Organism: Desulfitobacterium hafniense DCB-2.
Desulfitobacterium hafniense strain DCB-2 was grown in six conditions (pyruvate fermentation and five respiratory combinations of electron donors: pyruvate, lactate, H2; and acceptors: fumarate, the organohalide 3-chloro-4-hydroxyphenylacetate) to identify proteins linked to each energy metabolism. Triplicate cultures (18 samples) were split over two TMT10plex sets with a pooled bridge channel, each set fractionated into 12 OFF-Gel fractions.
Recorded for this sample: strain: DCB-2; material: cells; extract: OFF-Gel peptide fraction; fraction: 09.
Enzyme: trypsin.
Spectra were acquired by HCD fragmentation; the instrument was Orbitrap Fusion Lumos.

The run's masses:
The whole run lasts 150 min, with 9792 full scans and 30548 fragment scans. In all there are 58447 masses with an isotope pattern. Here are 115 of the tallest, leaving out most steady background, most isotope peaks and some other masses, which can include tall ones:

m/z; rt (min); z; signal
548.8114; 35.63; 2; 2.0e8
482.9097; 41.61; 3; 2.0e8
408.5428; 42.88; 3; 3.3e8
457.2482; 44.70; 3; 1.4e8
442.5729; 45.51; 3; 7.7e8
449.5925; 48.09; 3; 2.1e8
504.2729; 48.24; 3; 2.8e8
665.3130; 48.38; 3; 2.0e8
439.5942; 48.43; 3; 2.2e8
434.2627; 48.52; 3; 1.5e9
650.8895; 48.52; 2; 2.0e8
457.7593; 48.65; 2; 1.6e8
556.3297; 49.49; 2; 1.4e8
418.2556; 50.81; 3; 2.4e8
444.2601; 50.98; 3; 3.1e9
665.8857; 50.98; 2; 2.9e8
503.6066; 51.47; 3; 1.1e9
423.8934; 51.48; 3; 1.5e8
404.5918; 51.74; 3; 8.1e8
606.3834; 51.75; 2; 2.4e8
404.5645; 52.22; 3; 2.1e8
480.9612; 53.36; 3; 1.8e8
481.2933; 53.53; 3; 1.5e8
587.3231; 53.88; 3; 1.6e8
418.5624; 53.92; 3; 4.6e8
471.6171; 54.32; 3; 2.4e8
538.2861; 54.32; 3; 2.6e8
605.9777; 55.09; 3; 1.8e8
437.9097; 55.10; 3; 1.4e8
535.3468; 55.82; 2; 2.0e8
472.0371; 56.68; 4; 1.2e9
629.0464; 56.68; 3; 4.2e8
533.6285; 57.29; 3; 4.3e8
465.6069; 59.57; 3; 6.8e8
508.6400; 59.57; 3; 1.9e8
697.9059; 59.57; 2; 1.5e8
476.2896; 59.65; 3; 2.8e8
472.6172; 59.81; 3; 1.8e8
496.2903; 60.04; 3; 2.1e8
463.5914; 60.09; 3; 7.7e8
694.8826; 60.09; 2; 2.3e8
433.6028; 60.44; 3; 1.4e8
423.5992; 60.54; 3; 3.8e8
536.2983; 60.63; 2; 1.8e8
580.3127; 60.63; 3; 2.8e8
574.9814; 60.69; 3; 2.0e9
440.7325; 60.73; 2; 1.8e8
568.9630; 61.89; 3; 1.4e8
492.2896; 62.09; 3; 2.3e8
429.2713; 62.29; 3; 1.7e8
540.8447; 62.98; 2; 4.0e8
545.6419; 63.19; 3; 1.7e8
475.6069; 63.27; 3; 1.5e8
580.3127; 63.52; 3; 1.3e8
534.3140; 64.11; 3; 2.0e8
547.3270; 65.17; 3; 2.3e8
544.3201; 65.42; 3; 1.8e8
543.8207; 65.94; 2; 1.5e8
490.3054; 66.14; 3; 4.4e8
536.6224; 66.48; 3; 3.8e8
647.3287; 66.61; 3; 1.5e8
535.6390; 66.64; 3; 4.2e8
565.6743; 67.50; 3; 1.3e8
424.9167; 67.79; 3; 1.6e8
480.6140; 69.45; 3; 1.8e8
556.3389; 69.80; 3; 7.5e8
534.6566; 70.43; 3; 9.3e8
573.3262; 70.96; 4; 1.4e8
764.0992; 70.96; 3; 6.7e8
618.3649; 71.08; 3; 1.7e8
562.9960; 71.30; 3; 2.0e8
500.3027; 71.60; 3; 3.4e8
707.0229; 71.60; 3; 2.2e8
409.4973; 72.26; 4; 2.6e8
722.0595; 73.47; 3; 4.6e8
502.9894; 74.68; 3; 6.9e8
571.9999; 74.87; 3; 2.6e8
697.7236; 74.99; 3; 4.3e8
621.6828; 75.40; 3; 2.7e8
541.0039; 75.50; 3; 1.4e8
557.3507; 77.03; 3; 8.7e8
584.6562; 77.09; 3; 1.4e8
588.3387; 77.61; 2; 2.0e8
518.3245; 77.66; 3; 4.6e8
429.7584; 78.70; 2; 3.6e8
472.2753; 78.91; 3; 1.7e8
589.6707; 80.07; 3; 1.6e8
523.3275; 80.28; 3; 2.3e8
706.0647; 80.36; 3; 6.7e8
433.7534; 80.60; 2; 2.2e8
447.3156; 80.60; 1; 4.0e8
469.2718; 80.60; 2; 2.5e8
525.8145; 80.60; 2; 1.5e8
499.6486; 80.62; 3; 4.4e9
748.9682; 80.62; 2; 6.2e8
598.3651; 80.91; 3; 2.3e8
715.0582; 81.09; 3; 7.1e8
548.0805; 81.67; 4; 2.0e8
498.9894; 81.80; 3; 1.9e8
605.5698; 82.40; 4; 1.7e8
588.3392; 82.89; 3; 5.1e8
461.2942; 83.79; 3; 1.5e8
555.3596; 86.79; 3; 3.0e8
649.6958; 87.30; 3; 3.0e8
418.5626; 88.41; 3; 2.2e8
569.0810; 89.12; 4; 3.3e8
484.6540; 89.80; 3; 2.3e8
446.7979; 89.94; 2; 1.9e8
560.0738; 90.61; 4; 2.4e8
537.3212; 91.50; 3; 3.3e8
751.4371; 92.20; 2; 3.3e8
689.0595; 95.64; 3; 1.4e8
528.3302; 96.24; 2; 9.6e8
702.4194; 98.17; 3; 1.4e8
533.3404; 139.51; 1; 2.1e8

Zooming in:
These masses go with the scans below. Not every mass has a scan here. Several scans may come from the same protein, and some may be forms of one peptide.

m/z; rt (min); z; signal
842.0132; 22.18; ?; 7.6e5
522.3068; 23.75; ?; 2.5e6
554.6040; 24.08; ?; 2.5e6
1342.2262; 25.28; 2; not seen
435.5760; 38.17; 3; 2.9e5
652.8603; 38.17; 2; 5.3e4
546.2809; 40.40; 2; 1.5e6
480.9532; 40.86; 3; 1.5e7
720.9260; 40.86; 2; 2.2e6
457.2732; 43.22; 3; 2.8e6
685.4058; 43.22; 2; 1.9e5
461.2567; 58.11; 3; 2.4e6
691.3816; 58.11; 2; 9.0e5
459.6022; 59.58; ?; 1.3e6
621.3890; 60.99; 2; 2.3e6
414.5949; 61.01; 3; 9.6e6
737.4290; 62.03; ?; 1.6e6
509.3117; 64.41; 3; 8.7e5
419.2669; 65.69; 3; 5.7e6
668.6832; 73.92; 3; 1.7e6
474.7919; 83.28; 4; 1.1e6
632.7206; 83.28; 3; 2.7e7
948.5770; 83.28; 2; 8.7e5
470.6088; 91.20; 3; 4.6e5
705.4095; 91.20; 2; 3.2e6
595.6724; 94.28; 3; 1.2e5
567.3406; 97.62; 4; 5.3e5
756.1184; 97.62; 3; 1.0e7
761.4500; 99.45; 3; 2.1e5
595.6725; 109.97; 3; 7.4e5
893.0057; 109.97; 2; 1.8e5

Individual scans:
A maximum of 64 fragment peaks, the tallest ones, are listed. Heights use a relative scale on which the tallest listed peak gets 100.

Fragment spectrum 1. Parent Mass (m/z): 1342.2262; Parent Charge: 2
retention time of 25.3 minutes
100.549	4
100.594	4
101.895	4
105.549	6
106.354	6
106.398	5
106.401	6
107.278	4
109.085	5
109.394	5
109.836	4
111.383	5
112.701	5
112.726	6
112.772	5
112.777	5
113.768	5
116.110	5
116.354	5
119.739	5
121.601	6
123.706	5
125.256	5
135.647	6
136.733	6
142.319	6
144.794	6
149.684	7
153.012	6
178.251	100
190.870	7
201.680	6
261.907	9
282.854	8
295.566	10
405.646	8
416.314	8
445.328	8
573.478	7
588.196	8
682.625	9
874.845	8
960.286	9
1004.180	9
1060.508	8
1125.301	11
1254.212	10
Explained peaks: nothing assigned
Leading candidate: not identified

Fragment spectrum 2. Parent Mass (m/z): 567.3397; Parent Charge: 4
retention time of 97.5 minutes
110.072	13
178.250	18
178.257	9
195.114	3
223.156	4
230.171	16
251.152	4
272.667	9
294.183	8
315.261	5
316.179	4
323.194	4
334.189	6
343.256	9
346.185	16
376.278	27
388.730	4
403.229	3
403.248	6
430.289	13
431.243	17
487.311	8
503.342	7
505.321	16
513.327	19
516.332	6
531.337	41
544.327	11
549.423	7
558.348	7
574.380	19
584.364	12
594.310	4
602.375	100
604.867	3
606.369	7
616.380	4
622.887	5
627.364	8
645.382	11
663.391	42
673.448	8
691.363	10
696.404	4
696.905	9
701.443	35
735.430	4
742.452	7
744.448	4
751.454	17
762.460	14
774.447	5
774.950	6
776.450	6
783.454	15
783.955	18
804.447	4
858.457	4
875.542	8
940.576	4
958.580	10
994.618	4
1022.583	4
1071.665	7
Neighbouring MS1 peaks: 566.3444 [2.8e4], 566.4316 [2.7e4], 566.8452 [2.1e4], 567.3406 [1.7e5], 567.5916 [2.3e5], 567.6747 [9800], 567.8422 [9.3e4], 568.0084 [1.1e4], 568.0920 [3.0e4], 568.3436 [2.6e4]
Explained peaks: 376.278 [y1], 505.321 [y2], 606.369 [y3], 663.391 [y4], 762.460 [y5], 875.542 [y6], 1022.583 [y7], 783.454 [y12²⁺], 343.256 [b1], 430.289 [b2], 531.337 [b3], 602.375 [b4], 701.443 [b5], 994.618 [b8], 622.887 [b10²⁺], 696.404 [b11²⁺], 487.311 [y2-H2O], 645.382 [y4-H2O], 323.194 [y4-H2O²⁺], 744.448 [y5-H2O], 958.580 [y7-CH4SO], 1071.665 [y8-CH4SO], 751.454 [y12-CH4SO²⁺], 774.447 [y12-H2O²⁺], 513.327 [b3-H2O], 584.364 [b4-H2O], 315.261 [a1], 503.342 [a3], 574.380 [a4], 673.448 [a5], 195.114 [internal PP], 223.156 [internal HL-CO], 251.152 [internal HL], 294.183 [internal VPP], 334.189 [internal PVH], 431.243 [internal PPVH], 544.327 [internal PPVHL], 594.310 [internal PVHLM(ox)], 691.363 [internal PPVHLM(ox)], 110.072 [Imm-H], 230.171 [whole tag], 774.950 [y12-H2O²⁺ M+1], 783.955 [y12²⁺ M+1]
Leading candidate: (tmt)-LSTAVPPVHLM(ox)IVGTEK(tmt), 99%
Protein: 4Fe-4S ferredoxin-type domain-containing protein (Dhaf_2910, B8FYL0)

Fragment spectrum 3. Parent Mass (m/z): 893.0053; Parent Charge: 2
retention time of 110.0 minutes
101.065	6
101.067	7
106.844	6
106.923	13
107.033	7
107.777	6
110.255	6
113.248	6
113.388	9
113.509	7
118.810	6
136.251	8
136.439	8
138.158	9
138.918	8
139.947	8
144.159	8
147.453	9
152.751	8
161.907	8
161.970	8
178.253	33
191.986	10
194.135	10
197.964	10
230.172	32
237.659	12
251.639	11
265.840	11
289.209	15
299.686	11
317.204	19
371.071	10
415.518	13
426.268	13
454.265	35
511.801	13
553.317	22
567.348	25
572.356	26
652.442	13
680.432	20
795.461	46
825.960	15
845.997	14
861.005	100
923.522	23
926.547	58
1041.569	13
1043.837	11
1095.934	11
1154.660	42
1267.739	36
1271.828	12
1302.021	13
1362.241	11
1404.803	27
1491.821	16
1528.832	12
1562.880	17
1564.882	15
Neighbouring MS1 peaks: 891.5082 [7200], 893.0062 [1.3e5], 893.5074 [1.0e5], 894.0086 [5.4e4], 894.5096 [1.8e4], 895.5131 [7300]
Explained peaks: 317.204 [b1], 454.265 [b2], 567.348 [b3], 680.432 [b4], 795.461 [b5], 923.522 [b6], 511.801 [b7²⁺], 926.547 [y9-CH4SO], 1041.569 [y10-CH4SO], 1154.660 [y11-CH4SO], 1267.739 [y12-CH4SO], 1404.803 [y13-CH4SO], 553.317 [b8-H2O²⁺], 289.209 [a1], 426.268 [a2], 652.442 [a4], 861.005 [prec-CH4SO²⁺], 230.172 [whole tag]
Leading candidate: (tmt)-SHLLDQVTM(ox)LLGGR, 99%
Protein: ATP-dependent zinc metalloprotease FtsH (ftsH, B8FZD0)

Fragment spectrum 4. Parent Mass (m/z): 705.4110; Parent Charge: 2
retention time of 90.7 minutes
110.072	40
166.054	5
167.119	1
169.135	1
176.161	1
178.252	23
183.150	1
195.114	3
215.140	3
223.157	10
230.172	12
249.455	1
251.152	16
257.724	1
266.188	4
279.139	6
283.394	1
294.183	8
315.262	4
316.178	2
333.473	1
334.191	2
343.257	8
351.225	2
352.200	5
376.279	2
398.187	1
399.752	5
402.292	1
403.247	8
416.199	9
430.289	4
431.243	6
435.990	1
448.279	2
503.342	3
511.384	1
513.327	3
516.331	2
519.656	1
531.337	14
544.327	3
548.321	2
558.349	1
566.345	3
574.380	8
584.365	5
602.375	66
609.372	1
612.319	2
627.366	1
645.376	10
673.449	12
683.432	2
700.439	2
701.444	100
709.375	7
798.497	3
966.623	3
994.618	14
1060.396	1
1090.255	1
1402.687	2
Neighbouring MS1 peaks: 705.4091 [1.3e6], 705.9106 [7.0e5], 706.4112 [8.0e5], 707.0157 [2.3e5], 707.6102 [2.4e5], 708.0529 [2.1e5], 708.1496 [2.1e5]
Relative to scan 2, the neutral mass is about 856.52 Da lighter. The peaks in common include scan 2's b1, b2, b3, b4, b5 and b8. Shifted by that mass: that scan's y7 to 166.054 (y1 here).
Explained peaks: 166.054 [y1], 279.139 [y2], 416.199 [y3], 612.319 [y5], 709.375 [y6], 343.257 [b1], 430.289 [b2], 531.337 [b3], 602.375 [b4], 701.444 [b5], 798.497 [b6], 994.618 [b8], 566.345 [b9²⁺], 215.140 [y2-CH4SO], 352.200 [y3-CH4SO], 398.187 [y3-H2O], 548.321 [y5-CH4SO], 645.376 [y6-CH4SO], 513.327 [b3-H2O], 584.365 [b4-H2O], 683.432 [b5-H2O], 315.262 [a1], 402.292 [a2], 503.342 [a3], 574.380 [a4], 673.449 [a5], 966.623 [a8], 167.119 [internal PP-CO], 195.114 [internal PP], 223.157 [internal HL-CO], 251.152 [internal HL], 294.183 [internal VPP], 334.191 [internal PVH], 431.243 [internal PPVH], 544.327 [internal PPVHL], 110.072 [Imm-H], 230.172 [whole tag]
Leading candidate: (tmt)-LSTAVPPVHLM(ox), 99%
Protein: 4Fe-4S ferredoxin-type domain-containing protein (Dhaf_2910, B8FYL0)

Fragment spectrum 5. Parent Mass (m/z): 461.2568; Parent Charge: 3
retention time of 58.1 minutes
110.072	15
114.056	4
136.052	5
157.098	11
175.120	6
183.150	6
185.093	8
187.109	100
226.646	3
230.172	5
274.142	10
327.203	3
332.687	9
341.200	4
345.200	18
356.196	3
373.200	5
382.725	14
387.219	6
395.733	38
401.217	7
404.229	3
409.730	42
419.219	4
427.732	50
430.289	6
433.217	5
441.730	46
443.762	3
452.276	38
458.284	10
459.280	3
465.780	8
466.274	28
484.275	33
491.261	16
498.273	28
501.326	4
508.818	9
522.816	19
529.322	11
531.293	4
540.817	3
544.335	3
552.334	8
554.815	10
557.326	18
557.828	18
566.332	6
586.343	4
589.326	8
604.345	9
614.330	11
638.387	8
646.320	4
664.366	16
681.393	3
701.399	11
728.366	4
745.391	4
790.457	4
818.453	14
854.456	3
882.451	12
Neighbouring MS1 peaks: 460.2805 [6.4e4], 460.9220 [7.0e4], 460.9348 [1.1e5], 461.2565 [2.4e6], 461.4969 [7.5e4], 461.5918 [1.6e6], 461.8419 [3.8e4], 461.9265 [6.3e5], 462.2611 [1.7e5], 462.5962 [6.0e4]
Explained peaks: 187.109 [y2], 274.142 [y3], 345.200 [b1], 745.391 [b4], 373.200 [b4²⁺], 882.451 [b5], 441.730 [b5²⁺], 498.273 [b6²⁺], 554.815 [b7²⁺], 484.275 [b2-NH3], 681.393 [b4-CH4SO], 728.366 [b4-NH3], 818.453 [b5-CH4SO], 433.217 [b5-NH3²⁺], 589.326 [b8-H2O²⁺], 854.456 [a5], 110.072 [Imm-H], 230.172 [whole tag]
Leading candidate: (tmt)-DRPM(ox)HILSPA, 85% / (tmt)-DRP(ox)MHILSPA, 15%
Too few site-determining ions to place the modification firmly.
Protein: 4Fe-4S ferredoxin-type domain-containing protein (Dhaf_2910, B8FYL0)

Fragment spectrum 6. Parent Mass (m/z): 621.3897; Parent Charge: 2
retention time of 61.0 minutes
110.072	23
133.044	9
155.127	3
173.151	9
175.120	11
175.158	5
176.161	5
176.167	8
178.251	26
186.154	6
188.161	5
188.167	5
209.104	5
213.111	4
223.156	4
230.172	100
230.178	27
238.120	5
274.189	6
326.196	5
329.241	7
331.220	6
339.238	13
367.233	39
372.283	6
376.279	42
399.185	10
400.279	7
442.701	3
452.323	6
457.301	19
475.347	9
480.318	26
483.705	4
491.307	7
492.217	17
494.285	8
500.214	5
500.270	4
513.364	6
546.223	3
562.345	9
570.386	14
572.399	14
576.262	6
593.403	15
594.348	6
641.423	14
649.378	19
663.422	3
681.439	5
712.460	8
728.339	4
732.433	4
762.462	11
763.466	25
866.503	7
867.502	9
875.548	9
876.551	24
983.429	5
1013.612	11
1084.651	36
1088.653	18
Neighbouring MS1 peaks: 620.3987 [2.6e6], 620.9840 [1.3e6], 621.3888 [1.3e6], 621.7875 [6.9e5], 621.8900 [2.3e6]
Explained peaks: 376.279 [y1], 491.307 [y2], 562.345 [y3], 649.378 [y4], 762.462 [y5], 875.548 [y6], 367.233 [b1], 480.318 [b2], 593.403 [b3], 866.503 [b6], 339.238 [a1], 452.323 [a2], 110.072 [Imm-H], 230.172 [whole tag]
Leading candidate: (tmt)-HLISADK(tmt), 99%
Protein: Bifunctional protein FolD (folD, B8FUX8)

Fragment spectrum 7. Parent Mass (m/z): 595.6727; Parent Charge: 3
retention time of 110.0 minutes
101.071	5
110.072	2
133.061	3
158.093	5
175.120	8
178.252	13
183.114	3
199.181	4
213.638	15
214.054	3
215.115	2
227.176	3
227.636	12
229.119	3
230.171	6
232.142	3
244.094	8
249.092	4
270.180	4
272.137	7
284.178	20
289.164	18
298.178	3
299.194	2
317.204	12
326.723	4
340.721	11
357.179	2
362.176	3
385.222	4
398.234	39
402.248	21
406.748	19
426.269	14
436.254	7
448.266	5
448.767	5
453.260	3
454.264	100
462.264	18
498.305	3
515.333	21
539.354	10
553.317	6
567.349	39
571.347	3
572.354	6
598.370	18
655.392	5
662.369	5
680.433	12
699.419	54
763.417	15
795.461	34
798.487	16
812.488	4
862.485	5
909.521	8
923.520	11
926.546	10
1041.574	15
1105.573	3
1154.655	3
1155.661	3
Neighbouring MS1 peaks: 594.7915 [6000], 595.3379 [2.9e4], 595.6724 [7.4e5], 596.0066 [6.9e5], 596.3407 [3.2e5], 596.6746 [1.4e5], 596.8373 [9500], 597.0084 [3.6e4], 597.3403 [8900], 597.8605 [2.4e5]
The same neutral mass as scan 3, in a different charge state and at about the same time. The peaks in common include that scan's b1, b2, b3, b4, b5 and b6.
Explained peaks: 175.120 [y1], 232.142 [y2], 289.164 [y3], 402.248 [y4], 515.333 [y5], 662.369 [y6], 763.417 [y7], 862.485 [y8], 1105.573 [y10], 317.204 [b1], 454.264 [b2], 227.636 [b2²⁺], 567.349 [b3], 284.178 [b3²⁺], 680.433 [b4], 340.721 [b4²⁺], 795.461 [b5], 398.234 [b5²⁺], 923.520 [b6], 462.264 [b6²⁺], 158.093 [y1-NH3], 215.115 [y2-NH3], 272.137 [y3-NH3], 385.222 [y4-NH3], 498.305 [y5-NH3], 598.370 [y6-CH4SO], 699.419 [y7-CH4SO], 798.487 [y8-CH4SO], 926.546 [y9-CH4SO], 1041.574 [y10-CH4SO], 1154.655 [y11-CH4SO], 436.254 [b2-H2O], 453.260 [b6-H2O²⁺], 553.317 [b8-H2O²⁺], 426.269 [a2], 539.354 [a3], 199.181 [internal LL-CO], 227.176 [internal LL], 229.119 [internal LD], 244.094 [internal DQ], 249.092 [internal TM(ox)], 357.179 [internal LDQ], 362.176 [internal TM(ox)L], 101.071 [Imm-Q], 110.072 [Imm-H], 230.171 [whole tag], 1155.661 [y11-CH4SO M+1]
Leading candidate: (tmt)-SHLLDQVTM(ox)LLGGR, 99%
Protein: ATP-dependent zinc metalloprotease FtsH (ftsH, B8FZD0)

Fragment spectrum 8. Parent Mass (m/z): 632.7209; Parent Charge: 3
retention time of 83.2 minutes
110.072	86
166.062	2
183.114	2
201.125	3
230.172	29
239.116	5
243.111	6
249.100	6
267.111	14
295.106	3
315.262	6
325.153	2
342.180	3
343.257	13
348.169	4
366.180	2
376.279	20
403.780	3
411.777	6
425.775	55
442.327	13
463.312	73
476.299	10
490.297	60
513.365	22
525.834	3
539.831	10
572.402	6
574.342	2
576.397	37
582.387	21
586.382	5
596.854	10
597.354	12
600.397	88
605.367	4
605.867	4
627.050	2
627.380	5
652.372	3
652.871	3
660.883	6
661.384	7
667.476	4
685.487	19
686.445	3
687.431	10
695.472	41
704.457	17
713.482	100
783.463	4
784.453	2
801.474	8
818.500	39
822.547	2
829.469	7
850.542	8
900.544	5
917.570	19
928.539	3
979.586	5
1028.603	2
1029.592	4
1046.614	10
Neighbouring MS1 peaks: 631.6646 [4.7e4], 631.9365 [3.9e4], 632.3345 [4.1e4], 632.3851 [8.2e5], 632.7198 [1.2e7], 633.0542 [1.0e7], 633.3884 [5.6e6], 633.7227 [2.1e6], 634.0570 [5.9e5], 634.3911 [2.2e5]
Explained peaks: 376.279 [y1], 463.312 [y2], 576.397 [y3], 704.457 [y4], 818.500 [y5], 917.570 [y6], 1046.614 [y7], 343.257 [b1], 442.327 [b2], 513.365 [b3], 600.397 [b4], 713.482 [b5], 850.542 [b6], 425.775 [b6²⁺], 979.586 [b7], 490.297 [b7²⁺], 539.831 [b8²⁺], 596.854 [b9²⁺], 660.883 [b10²⁺], 686.445 [y4-H2O], 687.431 [y4-NH3], 801.474 [y5-NH3], 900.544 [y6-NH3], 1028.603 [y7-H2O], 1029.592 [y7-NH3], 582.387 [b4-H2O], 695.472 [b5-H2O], 652.372 [b10-NH3²⁺], 315.262 [a1], 572.402 [a4], 685.487 [a5], 822.547 [a6], 627.050 [prec-NH3³⁺], 183.114 [internal SI-H2O], 201.125 [internal SI], 239.116 [internal HE-CO], 243.111 [internal NQ], 249.100 [internal HE-H2O], 267.111 [internal HE], 342.180 [internal VNQ], 348.169 [internal HEV-H2O], 366.180 [internal HEV], 110.072 [Imm-H], 230.172 [whole tag], 597.354 [b9²⁺ M+1], 627.380 [prec-NH3³⁺ M+1], 652.871 [b10-NH3²⁺ M+1], 661.384 [b10²⁺ M+1]
Leading candidate: (tmt)-IVASIHEVNQISK(tmt), 99%
Protein: Methyl-accepting chemotaxis sensory transducer with Cache sensor (Dhaf_0079, B8FY43)

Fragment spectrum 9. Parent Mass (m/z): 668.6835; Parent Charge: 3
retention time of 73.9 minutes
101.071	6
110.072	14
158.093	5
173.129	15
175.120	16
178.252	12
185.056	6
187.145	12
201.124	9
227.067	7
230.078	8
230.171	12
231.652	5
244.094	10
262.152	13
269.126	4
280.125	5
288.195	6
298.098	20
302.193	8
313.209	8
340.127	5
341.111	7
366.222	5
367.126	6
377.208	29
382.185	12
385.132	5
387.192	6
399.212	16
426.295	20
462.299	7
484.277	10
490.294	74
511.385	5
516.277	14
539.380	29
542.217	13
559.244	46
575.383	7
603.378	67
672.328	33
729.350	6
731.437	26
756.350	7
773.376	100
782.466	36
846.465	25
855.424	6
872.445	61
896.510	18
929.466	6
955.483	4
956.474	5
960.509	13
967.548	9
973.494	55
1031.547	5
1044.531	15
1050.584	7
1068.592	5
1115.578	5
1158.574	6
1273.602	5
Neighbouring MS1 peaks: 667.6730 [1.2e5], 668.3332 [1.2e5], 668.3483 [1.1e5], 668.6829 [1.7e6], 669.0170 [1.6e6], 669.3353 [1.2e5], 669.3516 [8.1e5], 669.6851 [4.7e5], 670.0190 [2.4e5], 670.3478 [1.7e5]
Explained peaks: 175.120 [y1], 262.152 [y2], 399.212 [y3], 559.244 [y4], 280.125 [y4²⁺], 672.328 [y5], 773.376 [y6], 387.192 [y6²⁺], 872.445 [y7], 973.494 [y8], 1044.531 [y9], 1158.574 [y10], 1273.602 [y11], 377.208 [b1], 490.294 [b2], 603.378 [b3], 731.437 [b4], 846.465 [b5], 960.509 [b6], 1031.547 [b7], 158.093 [y1-NH3], 382.185 [y3-NH3], 542.217 [y4-NH3], 756.350 [y6-NH3], 855.424 [y7-NH3], 955.483 [y8-H2O], 956.474 [y8-NH3], 426.295 [b2-CH4SO], 539.380 [b3-CH4SO], 782.466 [b5-CH4SO], 896.510 [b6-CH4SO], 967.548 [b7-CH4SO], 1068.592 [b8-CH4SO], 462.299 [a2], 575.383 [a3], 173.129 [internal TV-CO], 201.124 [internal TV], 230.078 [internal DN], 244.094 [internal QD], 298.098 [internal C(cam)H], 385.132 [internal C(cam)HS], 101.071 [Imm-Q], 110.072 [Imm-H], 230.171 [whole tag]
Leading candidate: (tmt)-M(ox)LLQDNATVTIC(cam)HSR, 99%
Protein: Bifunctional protein FolD (folD, B8FUX8)

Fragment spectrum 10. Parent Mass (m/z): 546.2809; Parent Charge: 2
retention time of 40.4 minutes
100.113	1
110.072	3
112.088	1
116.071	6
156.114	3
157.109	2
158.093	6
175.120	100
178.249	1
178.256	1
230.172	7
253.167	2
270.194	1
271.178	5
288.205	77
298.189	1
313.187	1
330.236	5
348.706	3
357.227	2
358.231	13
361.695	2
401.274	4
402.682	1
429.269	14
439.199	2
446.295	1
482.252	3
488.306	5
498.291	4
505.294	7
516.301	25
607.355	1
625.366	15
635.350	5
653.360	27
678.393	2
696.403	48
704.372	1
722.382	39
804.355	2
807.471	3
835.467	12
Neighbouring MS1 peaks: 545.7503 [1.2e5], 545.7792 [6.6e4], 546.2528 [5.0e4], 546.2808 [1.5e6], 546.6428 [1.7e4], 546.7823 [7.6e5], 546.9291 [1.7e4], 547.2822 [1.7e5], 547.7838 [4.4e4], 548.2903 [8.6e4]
Explained peaks: 175.120 [y1], 288.205 [y2], 439.199 [y3], 358.231 [b1], 429.269 [b2], 516.301 [b3], 653.360 [b4], 804.355 [b5], 402.682 [b5²⁺], 157.109 [y1-H2O], 158.093 [y1-NH3], 270.194 [y2-H2O], 271.178 [y2-NH3], 498.291 [b3-H2O], 635.350 [b4-H2O], 330.236 [a1], 401.274 [a2], 488.306 [a3], 625.366 [a4], 110.072 [Imm-H], 112.088 [Imm-R-NH3], 230.172 [whole tag]
Leading candidate: (tmt)-QASHC(triox)LR, 90%
Protein: 4Fe-4S ferredoxin-type domain-containing protein (Dhaf_2910, B8FYL0)

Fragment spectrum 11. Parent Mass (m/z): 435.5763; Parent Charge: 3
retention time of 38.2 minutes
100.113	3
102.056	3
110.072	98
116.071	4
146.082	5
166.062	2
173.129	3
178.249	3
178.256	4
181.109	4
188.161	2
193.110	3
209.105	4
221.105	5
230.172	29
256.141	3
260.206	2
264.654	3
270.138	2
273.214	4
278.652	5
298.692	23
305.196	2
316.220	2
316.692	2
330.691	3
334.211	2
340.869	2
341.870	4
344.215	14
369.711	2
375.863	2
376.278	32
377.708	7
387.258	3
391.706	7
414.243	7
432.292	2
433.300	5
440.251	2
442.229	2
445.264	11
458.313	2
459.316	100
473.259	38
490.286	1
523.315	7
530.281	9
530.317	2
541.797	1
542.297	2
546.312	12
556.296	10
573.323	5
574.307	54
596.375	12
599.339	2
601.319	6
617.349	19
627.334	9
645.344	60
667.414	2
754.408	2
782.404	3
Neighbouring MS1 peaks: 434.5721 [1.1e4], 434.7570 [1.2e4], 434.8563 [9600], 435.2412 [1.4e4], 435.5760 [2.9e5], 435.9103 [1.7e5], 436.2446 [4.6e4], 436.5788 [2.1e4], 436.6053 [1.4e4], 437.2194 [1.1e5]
Explained peaks: 376.278 [y1], 523.315 [y2], 330.691 [y3²⁺], 344.215 [b1], 473.259 [b2], 574.307 [b3], 645.344 [b4], 782.404 [b5], 391.706 [b5²⁺], 459.316 [y2-CH4SO], 596.375 [y3-CH4SO], 298.692 [y3-CH4SO²⁺], 667.414 [y4-CH4SO], 556.296 [b3-H2O], 627.334 [b4-H2O], 316.220 [a1], 445.264 [a2], 546.312 [a3], 617.349 [a4], 754.408 [a5], 414.243 [prec-CH4SO³⁺], 181.109 [internal AH-CO], 209.105 [internal AH], 102.056 [Imm-E], 110.072 [Imm-H], 230.172 [whole tag]
Leading candidate: (tmt)-NETAHM(ox)K(tmt), 99%
Protein: histidine kinase (Dhaf_2230, B8FSQ2)

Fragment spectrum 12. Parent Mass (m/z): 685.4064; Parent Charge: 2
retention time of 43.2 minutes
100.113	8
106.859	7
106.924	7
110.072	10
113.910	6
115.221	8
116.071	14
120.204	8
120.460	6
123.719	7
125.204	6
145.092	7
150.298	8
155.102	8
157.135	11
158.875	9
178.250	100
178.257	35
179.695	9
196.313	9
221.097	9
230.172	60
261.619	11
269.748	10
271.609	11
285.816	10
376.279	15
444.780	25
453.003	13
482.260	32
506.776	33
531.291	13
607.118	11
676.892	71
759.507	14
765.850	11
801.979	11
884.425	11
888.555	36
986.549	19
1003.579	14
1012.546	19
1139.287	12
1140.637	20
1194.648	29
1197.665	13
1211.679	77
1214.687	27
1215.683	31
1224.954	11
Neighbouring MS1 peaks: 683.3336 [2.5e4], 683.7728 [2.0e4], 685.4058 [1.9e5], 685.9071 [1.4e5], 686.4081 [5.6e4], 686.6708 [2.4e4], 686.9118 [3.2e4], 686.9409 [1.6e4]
Explained peaks: 376.279 [y1], 759.507 [y4], 888.555 [y5], 444.780 [y5²⁺], 1003.579 [y6], 482.260 [b2], 986.549 [y6-NH3], 676.892 [prec-NH3²⁺], 110.072 [Imm-H], 230.172 [whole tag]
Leading candidate: (tmt)-HDENIRK(tmt), 95%
Protein: 4Fe-4S ferredoxin-type domain-containing protein (Dhaf_2910, B8FYL0)

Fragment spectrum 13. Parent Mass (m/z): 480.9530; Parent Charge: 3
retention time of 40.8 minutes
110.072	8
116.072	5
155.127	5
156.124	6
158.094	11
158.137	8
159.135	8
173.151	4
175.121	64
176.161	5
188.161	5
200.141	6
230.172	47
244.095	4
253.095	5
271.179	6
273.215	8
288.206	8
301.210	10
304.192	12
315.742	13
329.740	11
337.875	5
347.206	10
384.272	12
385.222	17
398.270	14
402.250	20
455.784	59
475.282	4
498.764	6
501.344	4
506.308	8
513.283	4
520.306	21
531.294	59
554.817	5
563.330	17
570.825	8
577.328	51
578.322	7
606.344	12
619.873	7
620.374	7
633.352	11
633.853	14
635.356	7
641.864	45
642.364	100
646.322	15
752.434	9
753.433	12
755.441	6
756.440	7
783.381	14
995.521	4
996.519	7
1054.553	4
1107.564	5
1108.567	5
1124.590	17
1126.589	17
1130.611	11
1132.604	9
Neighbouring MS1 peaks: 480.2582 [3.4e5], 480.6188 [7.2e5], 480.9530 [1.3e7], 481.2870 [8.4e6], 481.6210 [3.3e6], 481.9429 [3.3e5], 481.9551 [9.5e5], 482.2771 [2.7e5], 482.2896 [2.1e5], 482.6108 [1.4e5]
Explained peaks: 175.121 [y1], 288.206 [y2], 402.250 [y3], 531.294 [y4], 646.322 [y5], 783.381 [y6], 570.825 [y7²⁺], 301.210 [b1], 329.740 [b2²⁺], 398.270 [b3²⁺], 455.784 [b4²⁺], 520.306 [b5²⁺], 577.328 [b6²⁺], 158.094 [y1-NH3], 271.179 [y2-NH3], 385.222 [y3-NH3], 513.283 [y4-H2O], 273.215 [a1], 475.282 [prec-NH3³⁺], 244.095 [internal EN], 253.095 [internal HD], 110.072 [Imm-H], 230.172 [whole tag]
Leading candidate: (tmt)-AK(tmt)HDENIR, 99%
Protein: 4Fe-4S ferredoxin-type domain-containing protein (Dhaf_2910, B8FYL0)

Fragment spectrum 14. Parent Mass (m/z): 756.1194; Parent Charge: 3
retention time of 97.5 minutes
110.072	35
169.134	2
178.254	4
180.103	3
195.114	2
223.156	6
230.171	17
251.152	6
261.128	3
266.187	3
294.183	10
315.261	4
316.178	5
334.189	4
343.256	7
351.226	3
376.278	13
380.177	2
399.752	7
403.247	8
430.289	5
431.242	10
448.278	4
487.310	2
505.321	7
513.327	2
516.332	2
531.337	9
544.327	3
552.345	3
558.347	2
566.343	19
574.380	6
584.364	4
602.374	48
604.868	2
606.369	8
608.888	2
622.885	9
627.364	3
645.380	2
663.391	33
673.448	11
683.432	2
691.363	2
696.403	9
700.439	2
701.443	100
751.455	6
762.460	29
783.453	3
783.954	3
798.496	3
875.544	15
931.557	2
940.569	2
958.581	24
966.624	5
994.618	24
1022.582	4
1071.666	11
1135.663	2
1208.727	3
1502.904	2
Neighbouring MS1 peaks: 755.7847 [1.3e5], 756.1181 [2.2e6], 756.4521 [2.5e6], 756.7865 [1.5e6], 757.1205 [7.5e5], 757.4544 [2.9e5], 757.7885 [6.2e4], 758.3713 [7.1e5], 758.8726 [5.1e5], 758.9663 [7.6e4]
Same neutral mass as scan 2, in a different charge state and at about the same time. Shared peaks include scan 2's y1, y2, y3, y4, y5, y6, y7 and y12²⁺.
Explained peaks: 376.278 [y1], 505.321 [y2], 606.369 [y3], 663.391 [y4], 762.460 [y5], 875.544 [y6], 1022.582 [y7], 1135.663 [y8], 783.453 [y12²⁺], 343.256 [b1], 430.289 [b2], 531.337 [b3], 602.374 [b4], 701.443 [b5], 798.496 [b6], 994.618 [b8], 566.343 [b9²⁺], 622.885 [b10²⁺], 696.403 [b11²⁺], 487.310 [y2-H2O], 645.380 [y4-H2O], 958.581 [y7-CH4SO], 1071.666 [y8-CH4SO], 1208.727 [y9-CH4SO], 751.455 [y12-CH4SO²⁺], 513.327 [b3-H2O], 584.364 [b4-H2O], 683.432 [b5-H2O], 315.261 [a1], 574.380 [a4], 673.448 [a5], 966.624 [a8], 195.114 [internal PP], 223.156 [internal HL-CO], 251.152 [internal HL], 261.128 [internal LM(ox)], 294.183 [internal VPP], 334.189 [internal PVH], 431.242 [internal PPVH], 544.327 [internal PPVHL], 691.363 [internal PPVHLM(ox)], 110.072 [Imm-H], 230.171 [whole tag], 783.954 [y12²⁺ M+1]
Leading candidate: (tmt)-LSTAVPPVHLM(ox)IVGTEK(tmt), 99%
Protein: 4Fe-4S ferredoxin-type domain-containing protein (Dhaf_2910, B8FYL0)

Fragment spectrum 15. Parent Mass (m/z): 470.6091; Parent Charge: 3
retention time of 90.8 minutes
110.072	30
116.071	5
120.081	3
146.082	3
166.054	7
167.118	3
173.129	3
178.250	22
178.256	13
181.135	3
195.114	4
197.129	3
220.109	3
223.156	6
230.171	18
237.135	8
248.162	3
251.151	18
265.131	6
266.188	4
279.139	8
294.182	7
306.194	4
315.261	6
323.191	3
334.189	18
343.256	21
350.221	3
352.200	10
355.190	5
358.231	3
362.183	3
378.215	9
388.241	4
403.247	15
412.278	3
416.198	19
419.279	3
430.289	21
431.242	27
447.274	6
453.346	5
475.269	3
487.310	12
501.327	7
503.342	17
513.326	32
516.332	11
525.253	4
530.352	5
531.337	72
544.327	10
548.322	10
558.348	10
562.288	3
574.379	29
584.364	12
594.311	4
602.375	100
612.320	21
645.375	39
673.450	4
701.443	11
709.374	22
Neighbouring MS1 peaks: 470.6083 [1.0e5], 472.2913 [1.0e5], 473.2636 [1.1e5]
Same neutral mass as scan 4, in a different charge state and at about the same time. Recurring here: that scan's b3, b4, b5, y1, y2, y3, y5 and y6.
Explained peaks: 166.054 [y1], 279.139 [y2], 416.198 [y3], 612.320 [y5], 709.374 [y6], 355.190 [y6²⁺], 343.256 [b1], 430.289 [b2], 531.337 [b3], 602.375 [b4], 701.443 [b5], 352.200 [y3-CH4SO], 548.322 [y5-CH4SO], 645.375 [y6-CH4SO], 323.191 [y6-CH4SO²⁺], 412.278 [b2-H2O], 513.326 [b3-H2O], 584.364 [b4-H2O], 315.261 [a1], 503.342 [a3], 574.379 [a4], 673.450 [a5], 167.118 [internal PP-CO], 195.114 [internal PP], 197.129 [internal VP], 223.156 [internal HL-CO], 237.135 [internal VH], 251.151 [internal HL], 294.182 [internal VPP], 334.189 [internal PVH], 350.221 [internal VHL], 431.242 [internal PPVH], 447.274 [internal PVHL], 544.327 [internal PPVHL], 110.072 [Imm-H], 230.171 [whole tag]
Leading candidate: (tmt)-LSTAVPPVHLM(ox), 99%
Protein: 4Fe-4S ferredoxin-type domain-containing protein (Dhaf_2910, B8FYL0)

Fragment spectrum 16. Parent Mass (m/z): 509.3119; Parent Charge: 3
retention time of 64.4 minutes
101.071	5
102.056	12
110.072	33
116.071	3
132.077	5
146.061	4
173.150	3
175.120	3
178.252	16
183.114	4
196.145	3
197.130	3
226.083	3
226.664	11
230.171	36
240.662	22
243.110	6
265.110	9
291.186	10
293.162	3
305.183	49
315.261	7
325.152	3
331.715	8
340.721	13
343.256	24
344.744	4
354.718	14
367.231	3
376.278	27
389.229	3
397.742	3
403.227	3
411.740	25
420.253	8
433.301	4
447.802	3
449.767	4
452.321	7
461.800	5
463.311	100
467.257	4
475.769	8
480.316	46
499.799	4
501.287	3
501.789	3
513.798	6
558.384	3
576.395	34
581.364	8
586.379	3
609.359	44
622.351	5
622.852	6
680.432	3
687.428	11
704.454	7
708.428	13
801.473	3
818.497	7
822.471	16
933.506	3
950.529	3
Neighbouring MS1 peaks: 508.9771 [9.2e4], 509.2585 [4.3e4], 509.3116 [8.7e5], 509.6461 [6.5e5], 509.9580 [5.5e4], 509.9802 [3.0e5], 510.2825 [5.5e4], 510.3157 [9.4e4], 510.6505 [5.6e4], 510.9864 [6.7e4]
Compared with scan 8, the neutral mass is about 370.23 Da lighter. The peaks in common include scan 8's b1, y1, y2, y3, y4 and y5. Shifted by that mass, divided by the ion's charge: scan 8's b6 to 480.316 (b2 here), b6²⁺ to 240.662 (b2²⁺ here), b7 to 609.359 (b3 here), b7²⁺ to 305.183 (b3²⁺ here), b8²⁺ to 354.718 (b4²⁺ here).
Explained peaks: 376.278 [y1], 463.311 [y2], 576.395 [y3], 704.454 [y4], 818.497 [y5], 343.256 [b1], 480.316 [b2], 240.662 [b2²⁺], 609.359 [b3], 305.183 [b3²⁺], 708.428 [b4], 354.718 [b4²⁺], 822.471 [b5], 411.740 [b5²⁺], 950.529 [b6], 475.769 [b6²⁺], 558.384 [y3-H2O], 687.428 [y4-NH3], 801.473 [y5-NH3], 403.227 [b5-NH3²⁺], 933.506 [b6-NH3], 467.257 [b6-NH3²⁺], 315.261 [a1], 452.321 [a2], 581.364 [a3], 680.432 [a4], 243.110 [internal NQ], 101.071 [Imm-Q], 102.056 [Imm-E], 110.072 [Imm-H], 230.171 [whole tag]
Leading candidate: (tmt)-IHEVNQISK(tmt), 99%
Protein: Methyl-accepting chemotaxis sensory transducer with Cache sensor (Dhaf_0079, B8FY43)

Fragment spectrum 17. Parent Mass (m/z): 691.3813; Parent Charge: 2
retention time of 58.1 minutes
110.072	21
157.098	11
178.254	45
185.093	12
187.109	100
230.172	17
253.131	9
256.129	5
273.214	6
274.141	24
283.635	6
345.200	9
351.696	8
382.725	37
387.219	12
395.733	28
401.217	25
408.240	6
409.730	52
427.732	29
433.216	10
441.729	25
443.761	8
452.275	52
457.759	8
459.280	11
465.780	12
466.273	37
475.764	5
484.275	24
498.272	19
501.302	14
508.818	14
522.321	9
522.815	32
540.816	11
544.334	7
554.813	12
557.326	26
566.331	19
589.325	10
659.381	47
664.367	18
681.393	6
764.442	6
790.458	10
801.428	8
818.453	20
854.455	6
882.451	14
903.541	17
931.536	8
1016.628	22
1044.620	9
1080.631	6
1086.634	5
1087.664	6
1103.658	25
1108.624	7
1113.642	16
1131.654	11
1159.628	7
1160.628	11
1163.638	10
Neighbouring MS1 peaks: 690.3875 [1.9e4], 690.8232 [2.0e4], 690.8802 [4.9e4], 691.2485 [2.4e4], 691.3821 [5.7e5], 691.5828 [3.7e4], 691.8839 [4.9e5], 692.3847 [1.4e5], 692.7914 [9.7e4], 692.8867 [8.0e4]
The same neutral mass as scan 5, in a different charge state and at about the same time. Recurring here: scan 5's b1, b5, b5²⁺, b6²⁺, b7²⁺, y2 and y3.
Explained peaks: 187.109 [y2], 274.141 [y3], 345.200 [b1], 501.302 [b2], 882.451 [b5], 441.729 [b5²⁺], 498.272 [b6²⁺], 1108.624 [b7], 554.813 [b7²⁺], 256.129 [y3-H2O], 484.275 [b2-NH3], 681.393 [b4-CH4SO], 818.453 [b5-CH4SO], 433.216 [b5-NH3²⁺], 931.536 [b6-CH4SO], 1044.620 [b7-CH4SO], 1131.654 [b8-CH4SO], 589.325 [b8-H2O²⁺], 854.455 [a5], 1080.631 [a7], 659.381 [prec-CH4SO²⁺], 110.072 [Imm-H], 230.172 [whole tag]
Leading candidate: (tmt)-DRPM(ox)HILSPA, 85% / (tmt)-DRPMH(ox)ILSPA, 5% / (tmt)-DRP(ox)MHILSPA, 5%
Too few site-determining ions to place the modification firmly.
Protein: 4Fe-4S ferredoxin-type domain-containing protein (Dhaf_2910, B8FYL0)

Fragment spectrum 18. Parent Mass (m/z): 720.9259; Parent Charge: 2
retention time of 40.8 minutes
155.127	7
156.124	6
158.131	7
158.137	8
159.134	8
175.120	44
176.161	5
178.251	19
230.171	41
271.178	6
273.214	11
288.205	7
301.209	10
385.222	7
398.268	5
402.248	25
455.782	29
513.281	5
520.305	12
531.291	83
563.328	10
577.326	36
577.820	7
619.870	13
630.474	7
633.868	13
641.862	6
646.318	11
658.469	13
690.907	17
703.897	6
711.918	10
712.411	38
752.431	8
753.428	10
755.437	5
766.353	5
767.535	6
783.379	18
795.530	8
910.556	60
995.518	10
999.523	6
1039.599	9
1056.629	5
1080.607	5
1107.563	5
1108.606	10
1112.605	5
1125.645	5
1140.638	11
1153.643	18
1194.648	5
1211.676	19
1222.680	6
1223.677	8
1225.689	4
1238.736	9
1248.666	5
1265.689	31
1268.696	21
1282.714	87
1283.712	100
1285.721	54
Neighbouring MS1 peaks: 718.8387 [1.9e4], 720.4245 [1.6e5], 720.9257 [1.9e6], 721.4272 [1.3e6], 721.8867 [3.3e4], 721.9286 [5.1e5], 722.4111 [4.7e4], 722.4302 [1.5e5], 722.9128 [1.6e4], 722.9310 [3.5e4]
The same neutral mass as scan 13, at another charge and at about the same time. Shared peaks include that scan's b5²⁺, b6²⁺, y1, y2, y3, y4, y5 and y6.
Explained peaks: 175.120 [y1], 288.205 [y2], 402.248 [y3], 531.291 [y4], 646.318 [y5], 783.379 [y6], 1140.638 [y7], 301.209 [b1], 658.469 [b2], 795.530 [b3], 910.556 [b4], 455.782 [b4²⁺], 1039.599 [b5], 520.305 [b5²⁺], 1153.643 [b6], 577.326 [b6²⁺], 633.868 [b7²⁺], 271.178 [y2-NH3], 385.222 [y3-NH3], 513.281 [y4-H2O], 766.353 [y6-NH3], 273.214 [a1], 630.474 [a2], 767.535 [a3], 1125.645 [a6], 711.918 [prec-H2O²⁺], 712.411 [prec-NH3²⁺], 230.171 [whole tag]
Leading candidate: (tmt)-AK(tmt)HDENIR, 99%
Protein: 4Fe-4S ferredoxin-type domain-containing protein (Dhaf_2910, B8FYL0)

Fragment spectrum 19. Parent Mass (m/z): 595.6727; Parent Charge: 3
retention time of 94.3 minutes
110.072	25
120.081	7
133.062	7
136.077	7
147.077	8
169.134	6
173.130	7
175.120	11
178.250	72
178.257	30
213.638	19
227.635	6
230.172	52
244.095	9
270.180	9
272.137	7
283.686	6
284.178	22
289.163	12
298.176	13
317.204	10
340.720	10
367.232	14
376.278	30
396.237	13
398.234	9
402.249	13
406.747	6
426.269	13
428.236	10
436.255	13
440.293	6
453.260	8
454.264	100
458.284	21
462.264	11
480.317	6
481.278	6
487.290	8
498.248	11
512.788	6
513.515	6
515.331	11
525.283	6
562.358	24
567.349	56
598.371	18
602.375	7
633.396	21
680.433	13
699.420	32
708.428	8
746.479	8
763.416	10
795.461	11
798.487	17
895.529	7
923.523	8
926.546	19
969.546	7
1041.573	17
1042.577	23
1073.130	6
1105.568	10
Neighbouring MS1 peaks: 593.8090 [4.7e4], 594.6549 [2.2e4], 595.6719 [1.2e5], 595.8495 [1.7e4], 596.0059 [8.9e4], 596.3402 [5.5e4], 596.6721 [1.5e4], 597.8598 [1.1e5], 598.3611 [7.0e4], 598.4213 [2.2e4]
Same precursor as scan 7, but 16 min earlier. The peaks in common include scan 7's b6, b6²⁺, y1, y3, y4, y5, y7 and y10.
Explained peaks: 175.120 [y1], 289.163 [y3], 402.249 [y4], 515.331 [y5], 763.416 [y7], 1105.568 [y10], 317.204 [b1], 454.264 [b2], 227.635 [b2²⁺], 567.349 [b3], 284.178 [b3²⁺], 680.433 [b4], 340.720 [b4²⁺], 795.461 [b5], 398.234 [b5²⁺], 923.523 [b6], 462.264 [b6²⁺], 272.137 [y3-NH3], 598.371 [y6-CH4SO], 699.420 [y7-CH4SO], 798.487 [y8-CH4SO], 926.546 [y9-CH4SO], 1041.573 [y10-CH4SO], 436.255 [b2-H2O], 453.260 [b6-H2O²⁺], 426.269 [a2], 895.529 [a6], 110.072 [Imm-H], 230.172 [whole tag]
Leading candidate: (tmt)-SHLLDQVTM(ox)LLGGR, 99%
Protein: ATP-dependent zinc metalloprotease FtsH (ftsH, B8FZD0)

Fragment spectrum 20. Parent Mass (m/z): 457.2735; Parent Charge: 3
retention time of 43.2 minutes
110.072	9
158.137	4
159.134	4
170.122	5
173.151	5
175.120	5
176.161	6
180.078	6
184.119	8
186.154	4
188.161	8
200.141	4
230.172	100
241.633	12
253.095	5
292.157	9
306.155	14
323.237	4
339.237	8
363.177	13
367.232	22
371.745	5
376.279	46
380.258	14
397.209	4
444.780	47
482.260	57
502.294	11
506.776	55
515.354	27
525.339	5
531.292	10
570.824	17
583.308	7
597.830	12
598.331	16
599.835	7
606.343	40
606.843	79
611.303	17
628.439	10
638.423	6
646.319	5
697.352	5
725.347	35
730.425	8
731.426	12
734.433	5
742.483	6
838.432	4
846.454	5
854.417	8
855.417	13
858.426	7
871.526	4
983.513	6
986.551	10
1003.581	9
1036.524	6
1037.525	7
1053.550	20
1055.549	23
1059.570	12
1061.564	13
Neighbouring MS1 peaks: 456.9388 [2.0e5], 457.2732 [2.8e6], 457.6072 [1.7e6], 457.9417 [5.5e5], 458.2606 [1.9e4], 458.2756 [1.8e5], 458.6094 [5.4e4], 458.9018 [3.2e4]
Same neutral mass as scan 12, at another charge and at about the same time. The peaks in common include that scan's b2, y1, y5²⁺ and y6.
Explained peaks: 376.279 [y1], 323.237 [y3²⁺], 380.258 [y4²⁺], 444.780 [y5²⁺], 1003.581 [y6], 502.294 [y6²⁺], 367.232 [b1], 184.119 [b1²⁺], 482.260 [b2], 241.633 [b2²⁺], 611.303 [b3], 306.155 [b3²⁺], 725.347 [b4], 363.177 [b4²⁺], 838.432 [b5], 515.354 [y2-NH3], 628.439 [y3-NH3], 742.483 [y4-NH3], 371.745 [y4-NH3²⁺], 871.526 [y5-NH3], 986.551 [y6-NH3], 339.237 [a1], 583.308 [a3], 697.352 [a4], 110.072 [Imm-H], 230.172 [whole tag]
Leading candidate: (tmt)-HDENIRK(tmt), 99%
Protein: 4Fe-4S ferredoxin-type domain-containing protein (Dhaf_2910, B8FYL0)

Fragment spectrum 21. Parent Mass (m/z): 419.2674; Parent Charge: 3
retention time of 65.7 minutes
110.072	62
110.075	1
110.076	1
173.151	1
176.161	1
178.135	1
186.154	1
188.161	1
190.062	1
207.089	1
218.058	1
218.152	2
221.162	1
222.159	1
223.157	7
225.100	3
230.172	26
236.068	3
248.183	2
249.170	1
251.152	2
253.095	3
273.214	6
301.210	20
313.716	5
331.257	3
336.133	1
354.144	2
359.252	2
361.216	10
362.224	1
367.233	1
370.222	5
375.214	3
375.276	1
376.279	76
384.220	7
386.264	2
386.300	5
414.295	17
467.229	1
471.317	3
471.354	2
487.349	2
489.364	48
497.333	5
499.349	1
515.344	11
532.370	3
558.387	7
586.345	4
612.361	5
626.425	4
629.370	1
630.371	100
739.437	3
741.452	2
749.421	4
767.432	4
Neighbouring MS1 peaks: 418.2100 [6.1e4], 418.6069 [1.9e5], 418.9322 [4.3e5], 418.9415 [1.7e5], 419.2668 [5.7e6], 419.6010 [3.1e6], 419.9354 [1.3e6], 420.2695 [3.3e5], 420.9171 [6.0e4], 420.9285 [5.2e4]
Explained peaks: 376.279 [y1], 489.364 [y2], 626.425 [y3], 313.716 [y3²⁺], 741.452 [y4], 301.210 [b1], 414.295 [b2], 515.344 [b3], 630.371 [b4], 767.432 [b5], 384.220 [b5²⁺], 359.252 [y1-NH3], 471.354 [y2-H2O], 362.224 [y4-H2O²⁺], 497.333 [b3-H2O], 612.361 [b4-H2O], 749.421 [b5-H2O], 375.214 [b5-H2O²⁺], 273.214 [a1], 386.300 [a2], 487.349 [a3], 739.437 [a5], 223.157 [internal HI-CO], 225.100 [internal DH-CO], 251.152 [internal HI], 253.095 [internal DH], 336.133 [internal TDH-H2O], 354.144 [internal TDH], 467.229 [internal LTDH], 110.072 [Imm-H], 230.172 [whole tag]
Leading candidate: (tmt)-ALTDHIK(tmt), 99%
Protein: TIR domain-containing protein (Dhaf_4660, B8FXQ6)

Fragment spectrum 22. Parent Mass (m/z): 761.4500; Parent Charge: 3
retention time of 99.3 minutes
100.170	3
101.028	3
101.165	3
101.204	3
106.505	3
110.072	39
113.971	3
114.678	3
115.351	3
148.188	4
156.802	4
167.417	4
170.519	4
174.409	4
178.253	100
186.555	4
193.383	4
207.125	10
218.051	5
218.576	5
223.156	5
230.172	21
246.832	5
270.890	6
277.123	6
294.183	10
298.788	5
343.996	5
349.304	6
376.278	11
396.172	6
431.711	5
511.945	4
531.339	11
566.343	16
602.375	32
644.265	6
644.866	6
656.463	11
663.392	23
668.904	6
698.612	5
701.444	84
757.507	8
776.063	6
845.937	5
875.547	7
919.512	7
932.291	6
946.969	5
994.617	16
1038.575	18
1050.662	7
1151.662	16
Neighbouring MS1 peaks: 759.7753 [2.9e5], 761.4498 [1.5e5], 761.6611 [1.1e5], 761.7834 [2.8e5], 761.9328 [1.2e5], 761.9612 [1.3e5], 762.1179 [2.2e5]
Against scan 14, the neutral mass is about 15.99 Da heavier. Shared peaks include that scan's b3, b4, b5, b8, b9²⁺, y1, y4 and y6. Moved by the same mass: scan 14's y7 to 1038.575, y8 to 1151.662.
Explained peaks: 376.278 [y1], 663.392 [y4], 875.547 [y6], 1038.575 [y7], 1151.662 [y8], 644.866 [y9²⁺], 531.339 [b3], 602.375 [b4], 701.444 [b5], 994.617 [b8], 566.343 [b9²⁺], 277.123 [internal LM(diox)], 294.183 [internal VPP], 110.072 [Imm-H], 230.172 [whole tag]
Leading candidate: (tmt)-LSTAVPPVHLM(diox)IVGTEK(tmt), 90%
Protein: 4Fe-4S ferredoxin-type domain-containing protein (Dhaf_2910, B8FYL0)

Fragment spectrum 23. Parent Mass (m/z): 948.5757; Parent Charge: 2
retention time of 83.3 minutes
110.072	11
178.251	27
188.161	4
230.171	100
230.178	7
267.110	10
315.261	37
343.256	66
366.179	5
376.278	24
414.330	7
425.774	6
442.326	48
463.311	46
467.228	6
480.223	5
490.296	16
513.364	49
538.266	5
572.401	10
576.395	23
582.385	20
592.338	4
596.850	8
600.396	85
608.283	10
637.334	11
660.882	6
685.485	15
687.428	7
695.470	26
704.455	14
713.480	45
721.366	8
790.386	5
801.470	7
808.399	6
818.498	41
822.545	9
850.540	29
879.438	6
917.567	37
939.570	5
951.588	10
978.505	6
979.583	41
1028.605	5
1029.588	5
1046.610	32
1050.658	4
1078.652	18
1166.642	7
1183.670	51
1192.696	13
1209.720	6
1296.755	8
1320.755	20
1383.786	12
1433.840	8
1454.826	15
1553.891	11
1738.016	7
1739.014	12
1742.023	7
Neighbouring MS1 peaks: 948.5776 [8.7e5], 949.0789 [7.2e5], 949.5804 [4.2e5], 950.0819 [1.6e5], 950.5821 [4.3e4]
Same neutral mass as scan 8, in a different charge state and at about the same time. The peaks in common include scan 8's b10²⁺, y1, y2, y3, y4, y5, y6 and y7.
Explained peaks: 376.278 [y1], 463.311 [y2], 576.395 [y3], 704.455 [y4], 818.498 [y5], 917.567 [y6], 1046.610 [y7], 1183.670 [y8], 592.338 [y8²⁺], 1296.755 [y9], 1383.786 [y10], 1454.826 [y11], 1553.891 [y12], 343.256 [b1], 442.326 [b2], 513.364 [b3], 600.396 [b4], 713.480 [b5], 850.540 [b6], 425.774 [b6²⁺], 979.583 [b7], 490.296 [b7²⁺], 1078.652 [b8], 1192.696 [b9], 596.850 [b9²⁺], 1320.755 [b10], 660.882 [b10²⁺], 1433.840 [b11], 687.428 [y4-NH3], 801.470 [y5-NH3], 1028.605 [y7-H2O], 1029.588 [y7-NH3], 1166.642 [y8-NH3], 582.385 [b4-H2O], 695.470 [b5-H2O], 315.261 [a1], 414.330 [a2], 572.401 [a4], 685.485 [a5], 822.545 [a6], 951.588 [a7], 1050.658 [a8], 939.570 [prec-H2O²⁺], 267.110 [internal HE], 366.179 [internal HEV], 467.228 [internal SIHE], 480.223 [internal HEVN], 110.072 [Imm-H], 230.171 [whole tag]
Leading candidate: (tmt)-IVASIHEVNQISK(tmt), 99%
Protein: Methyl-accepting chemotaxis sensory transducer with Cache sensor (Dhaf_0079, B8FY43)

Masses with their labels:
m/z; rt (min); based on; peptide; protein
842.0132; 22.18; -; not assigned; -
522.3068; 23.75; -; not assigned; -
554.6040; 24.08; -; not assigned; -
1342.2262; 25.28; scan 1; not assigned; -
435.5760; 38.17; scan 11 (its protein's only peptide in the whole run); (tmt)-NETAHM(ox)K(tmt); histidine kinase (B8FSQ2) (rests on one peptide)
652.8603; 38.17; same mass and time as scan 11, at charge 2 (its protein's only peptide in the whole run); (tmt)-NETAHM(ox)K(tmt); histidine kinase (B8FSQ2) (rests on one peptide)
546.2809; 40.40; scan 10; (tmt)-QASHC(triox)LR; 4Fe-4S ferredoxin-type domain-containing protein (B8FYL0)
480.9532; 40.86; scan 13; (tmt)-AK(tmt)HDENIR; 4Fe-4S ferredoxin-type domain-containing protein (B8FYL0)
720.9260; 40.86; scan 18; (tmt)-AK(tmt)HDENIR; 4Fe-4S ferredoxin-type domain-containing protein (B8FYL0)
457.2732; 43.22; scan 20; (tmt)-HDENIRK(tmt); 4Fe-4S ferredoxin-type domain-containing protein (B8FYL0)
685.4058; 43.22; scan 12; (tmt)-HDENIRK(tmt); 4Fe-4S ferredoxin-type domain-containing protein (B8FYL0)
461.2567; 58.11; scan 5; (tmt)-DRPM(ox)HILSPA (site uncertain); 4Fe-4S ferredoxin-type domain-containing protein (B8FYL0)
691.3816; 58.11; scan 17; (tmt)-DRPM(ox)HILSPA (site uncertain); 4Fe-4S ferredoxin-type domain-containing protein (B8FYL0)
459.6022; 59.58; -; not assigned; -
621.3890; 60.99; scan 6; (tmt)-HLISADK(tmt); folD
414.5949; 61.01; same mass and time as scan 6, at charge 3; (tmt)-HLISADK(tmt); folD
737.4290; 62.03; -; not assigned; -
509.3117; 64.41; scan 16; (tmt)-IHEVNQISK(tmt); Methyl-accepting chemotaxis sensory transducer with Cache sensor (B8FY43)
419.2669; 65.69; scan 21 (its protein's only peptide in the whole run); (tmt)-ALTDHIK(tmt); TIR domain-containing protein (B8FXQ6) (rests on one peptide)
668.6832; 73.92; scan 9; (tmt)-M(ox)LLQDNATVTIC(cam)HSR; folD
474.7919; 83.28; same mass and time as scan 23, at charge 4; (tmt)-IVASIHEVNQISK(tmt); Methyl-accepting chemotaxis sensory transducer with Cache sensor (B8FY43)
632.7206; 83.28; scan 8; (tmt)-IVASIHEVNQISK(tmt); Methyl-accepting chemotaxis sensory transducer with Cache sensor (B8FY43)
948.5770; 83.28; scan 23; (tmt)-IVASIHEVNQISK(tmt); Methyl-accepting chemotaxis sensory transducer with Cache sensor (B8FY43)
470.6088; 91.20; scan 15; (tmt)-LSTAVPPVHLM(ox); 4Fe-4S ferredoxin-type domain-containing protein (B8FYL0)
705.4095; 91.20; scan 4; (tmt)-LSTAVPPVHLM(ox); 4Fe-4S ferredoxin-type domain-containing protein (B8FYL0)
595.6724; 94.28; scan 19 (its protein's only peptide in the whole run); (tmt)-SHLLDQVTM(ox)LLGGR; ftsH (rests on one peptide)
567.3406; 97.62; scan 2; (tmt)-LSTAVPPVHLM(ox)IVGTEK(tmt); 4Fe-4S ferredoxin-type domain-containing protein (B8FYL0)
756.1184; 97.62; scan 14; (tmt)-LSTAVPPVHLM(ox)IVGTEK(tmt); 4Fe-4S ferredoxin-type domain-containing protein (B8FYL0)
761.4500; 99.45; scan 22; (tmt)-LSTAVPPVHLM(diox)IVGTEK(tmt); 4Fe-4S ferredoxin-type domain-containing protein (B8FYL0)
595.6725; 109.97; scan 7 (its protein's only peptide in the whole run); (tmt)-SHLLDQVTM(ox)LLGGR; ftsH (rests on one peptide)
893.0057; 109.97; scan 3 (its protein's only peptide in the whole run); (tmt)-SHLLDQVTM(ox)LLGGR; ftsH (rests on one peptide)

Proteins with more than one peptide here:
- Scans 2, 4, 5, 10, 12, 13, 14, 15, 17, 18, 20 and 22: 6 peptides of 4Fe-4S ferredoxin-type domain-containing protein (Dhaf_2910, B8FYL0). These scans cover residues 15-23, 144-153, 223-239 and 312-318 of its 400 residues.
- Scans 6 and 9: 2 peptides of Bifunctional protein FolD (folD, B8FUX8). These scans cover residues 110-116 and 177-191 of its 281 residues.
- Scans 8, 16 and 23: 2 peptides of Methyl-accepting chemotaxis sensory transducer with Cache sensor (Dhaf_0079, B8FY43). These scans cover residues 530-542 of its 588 residues.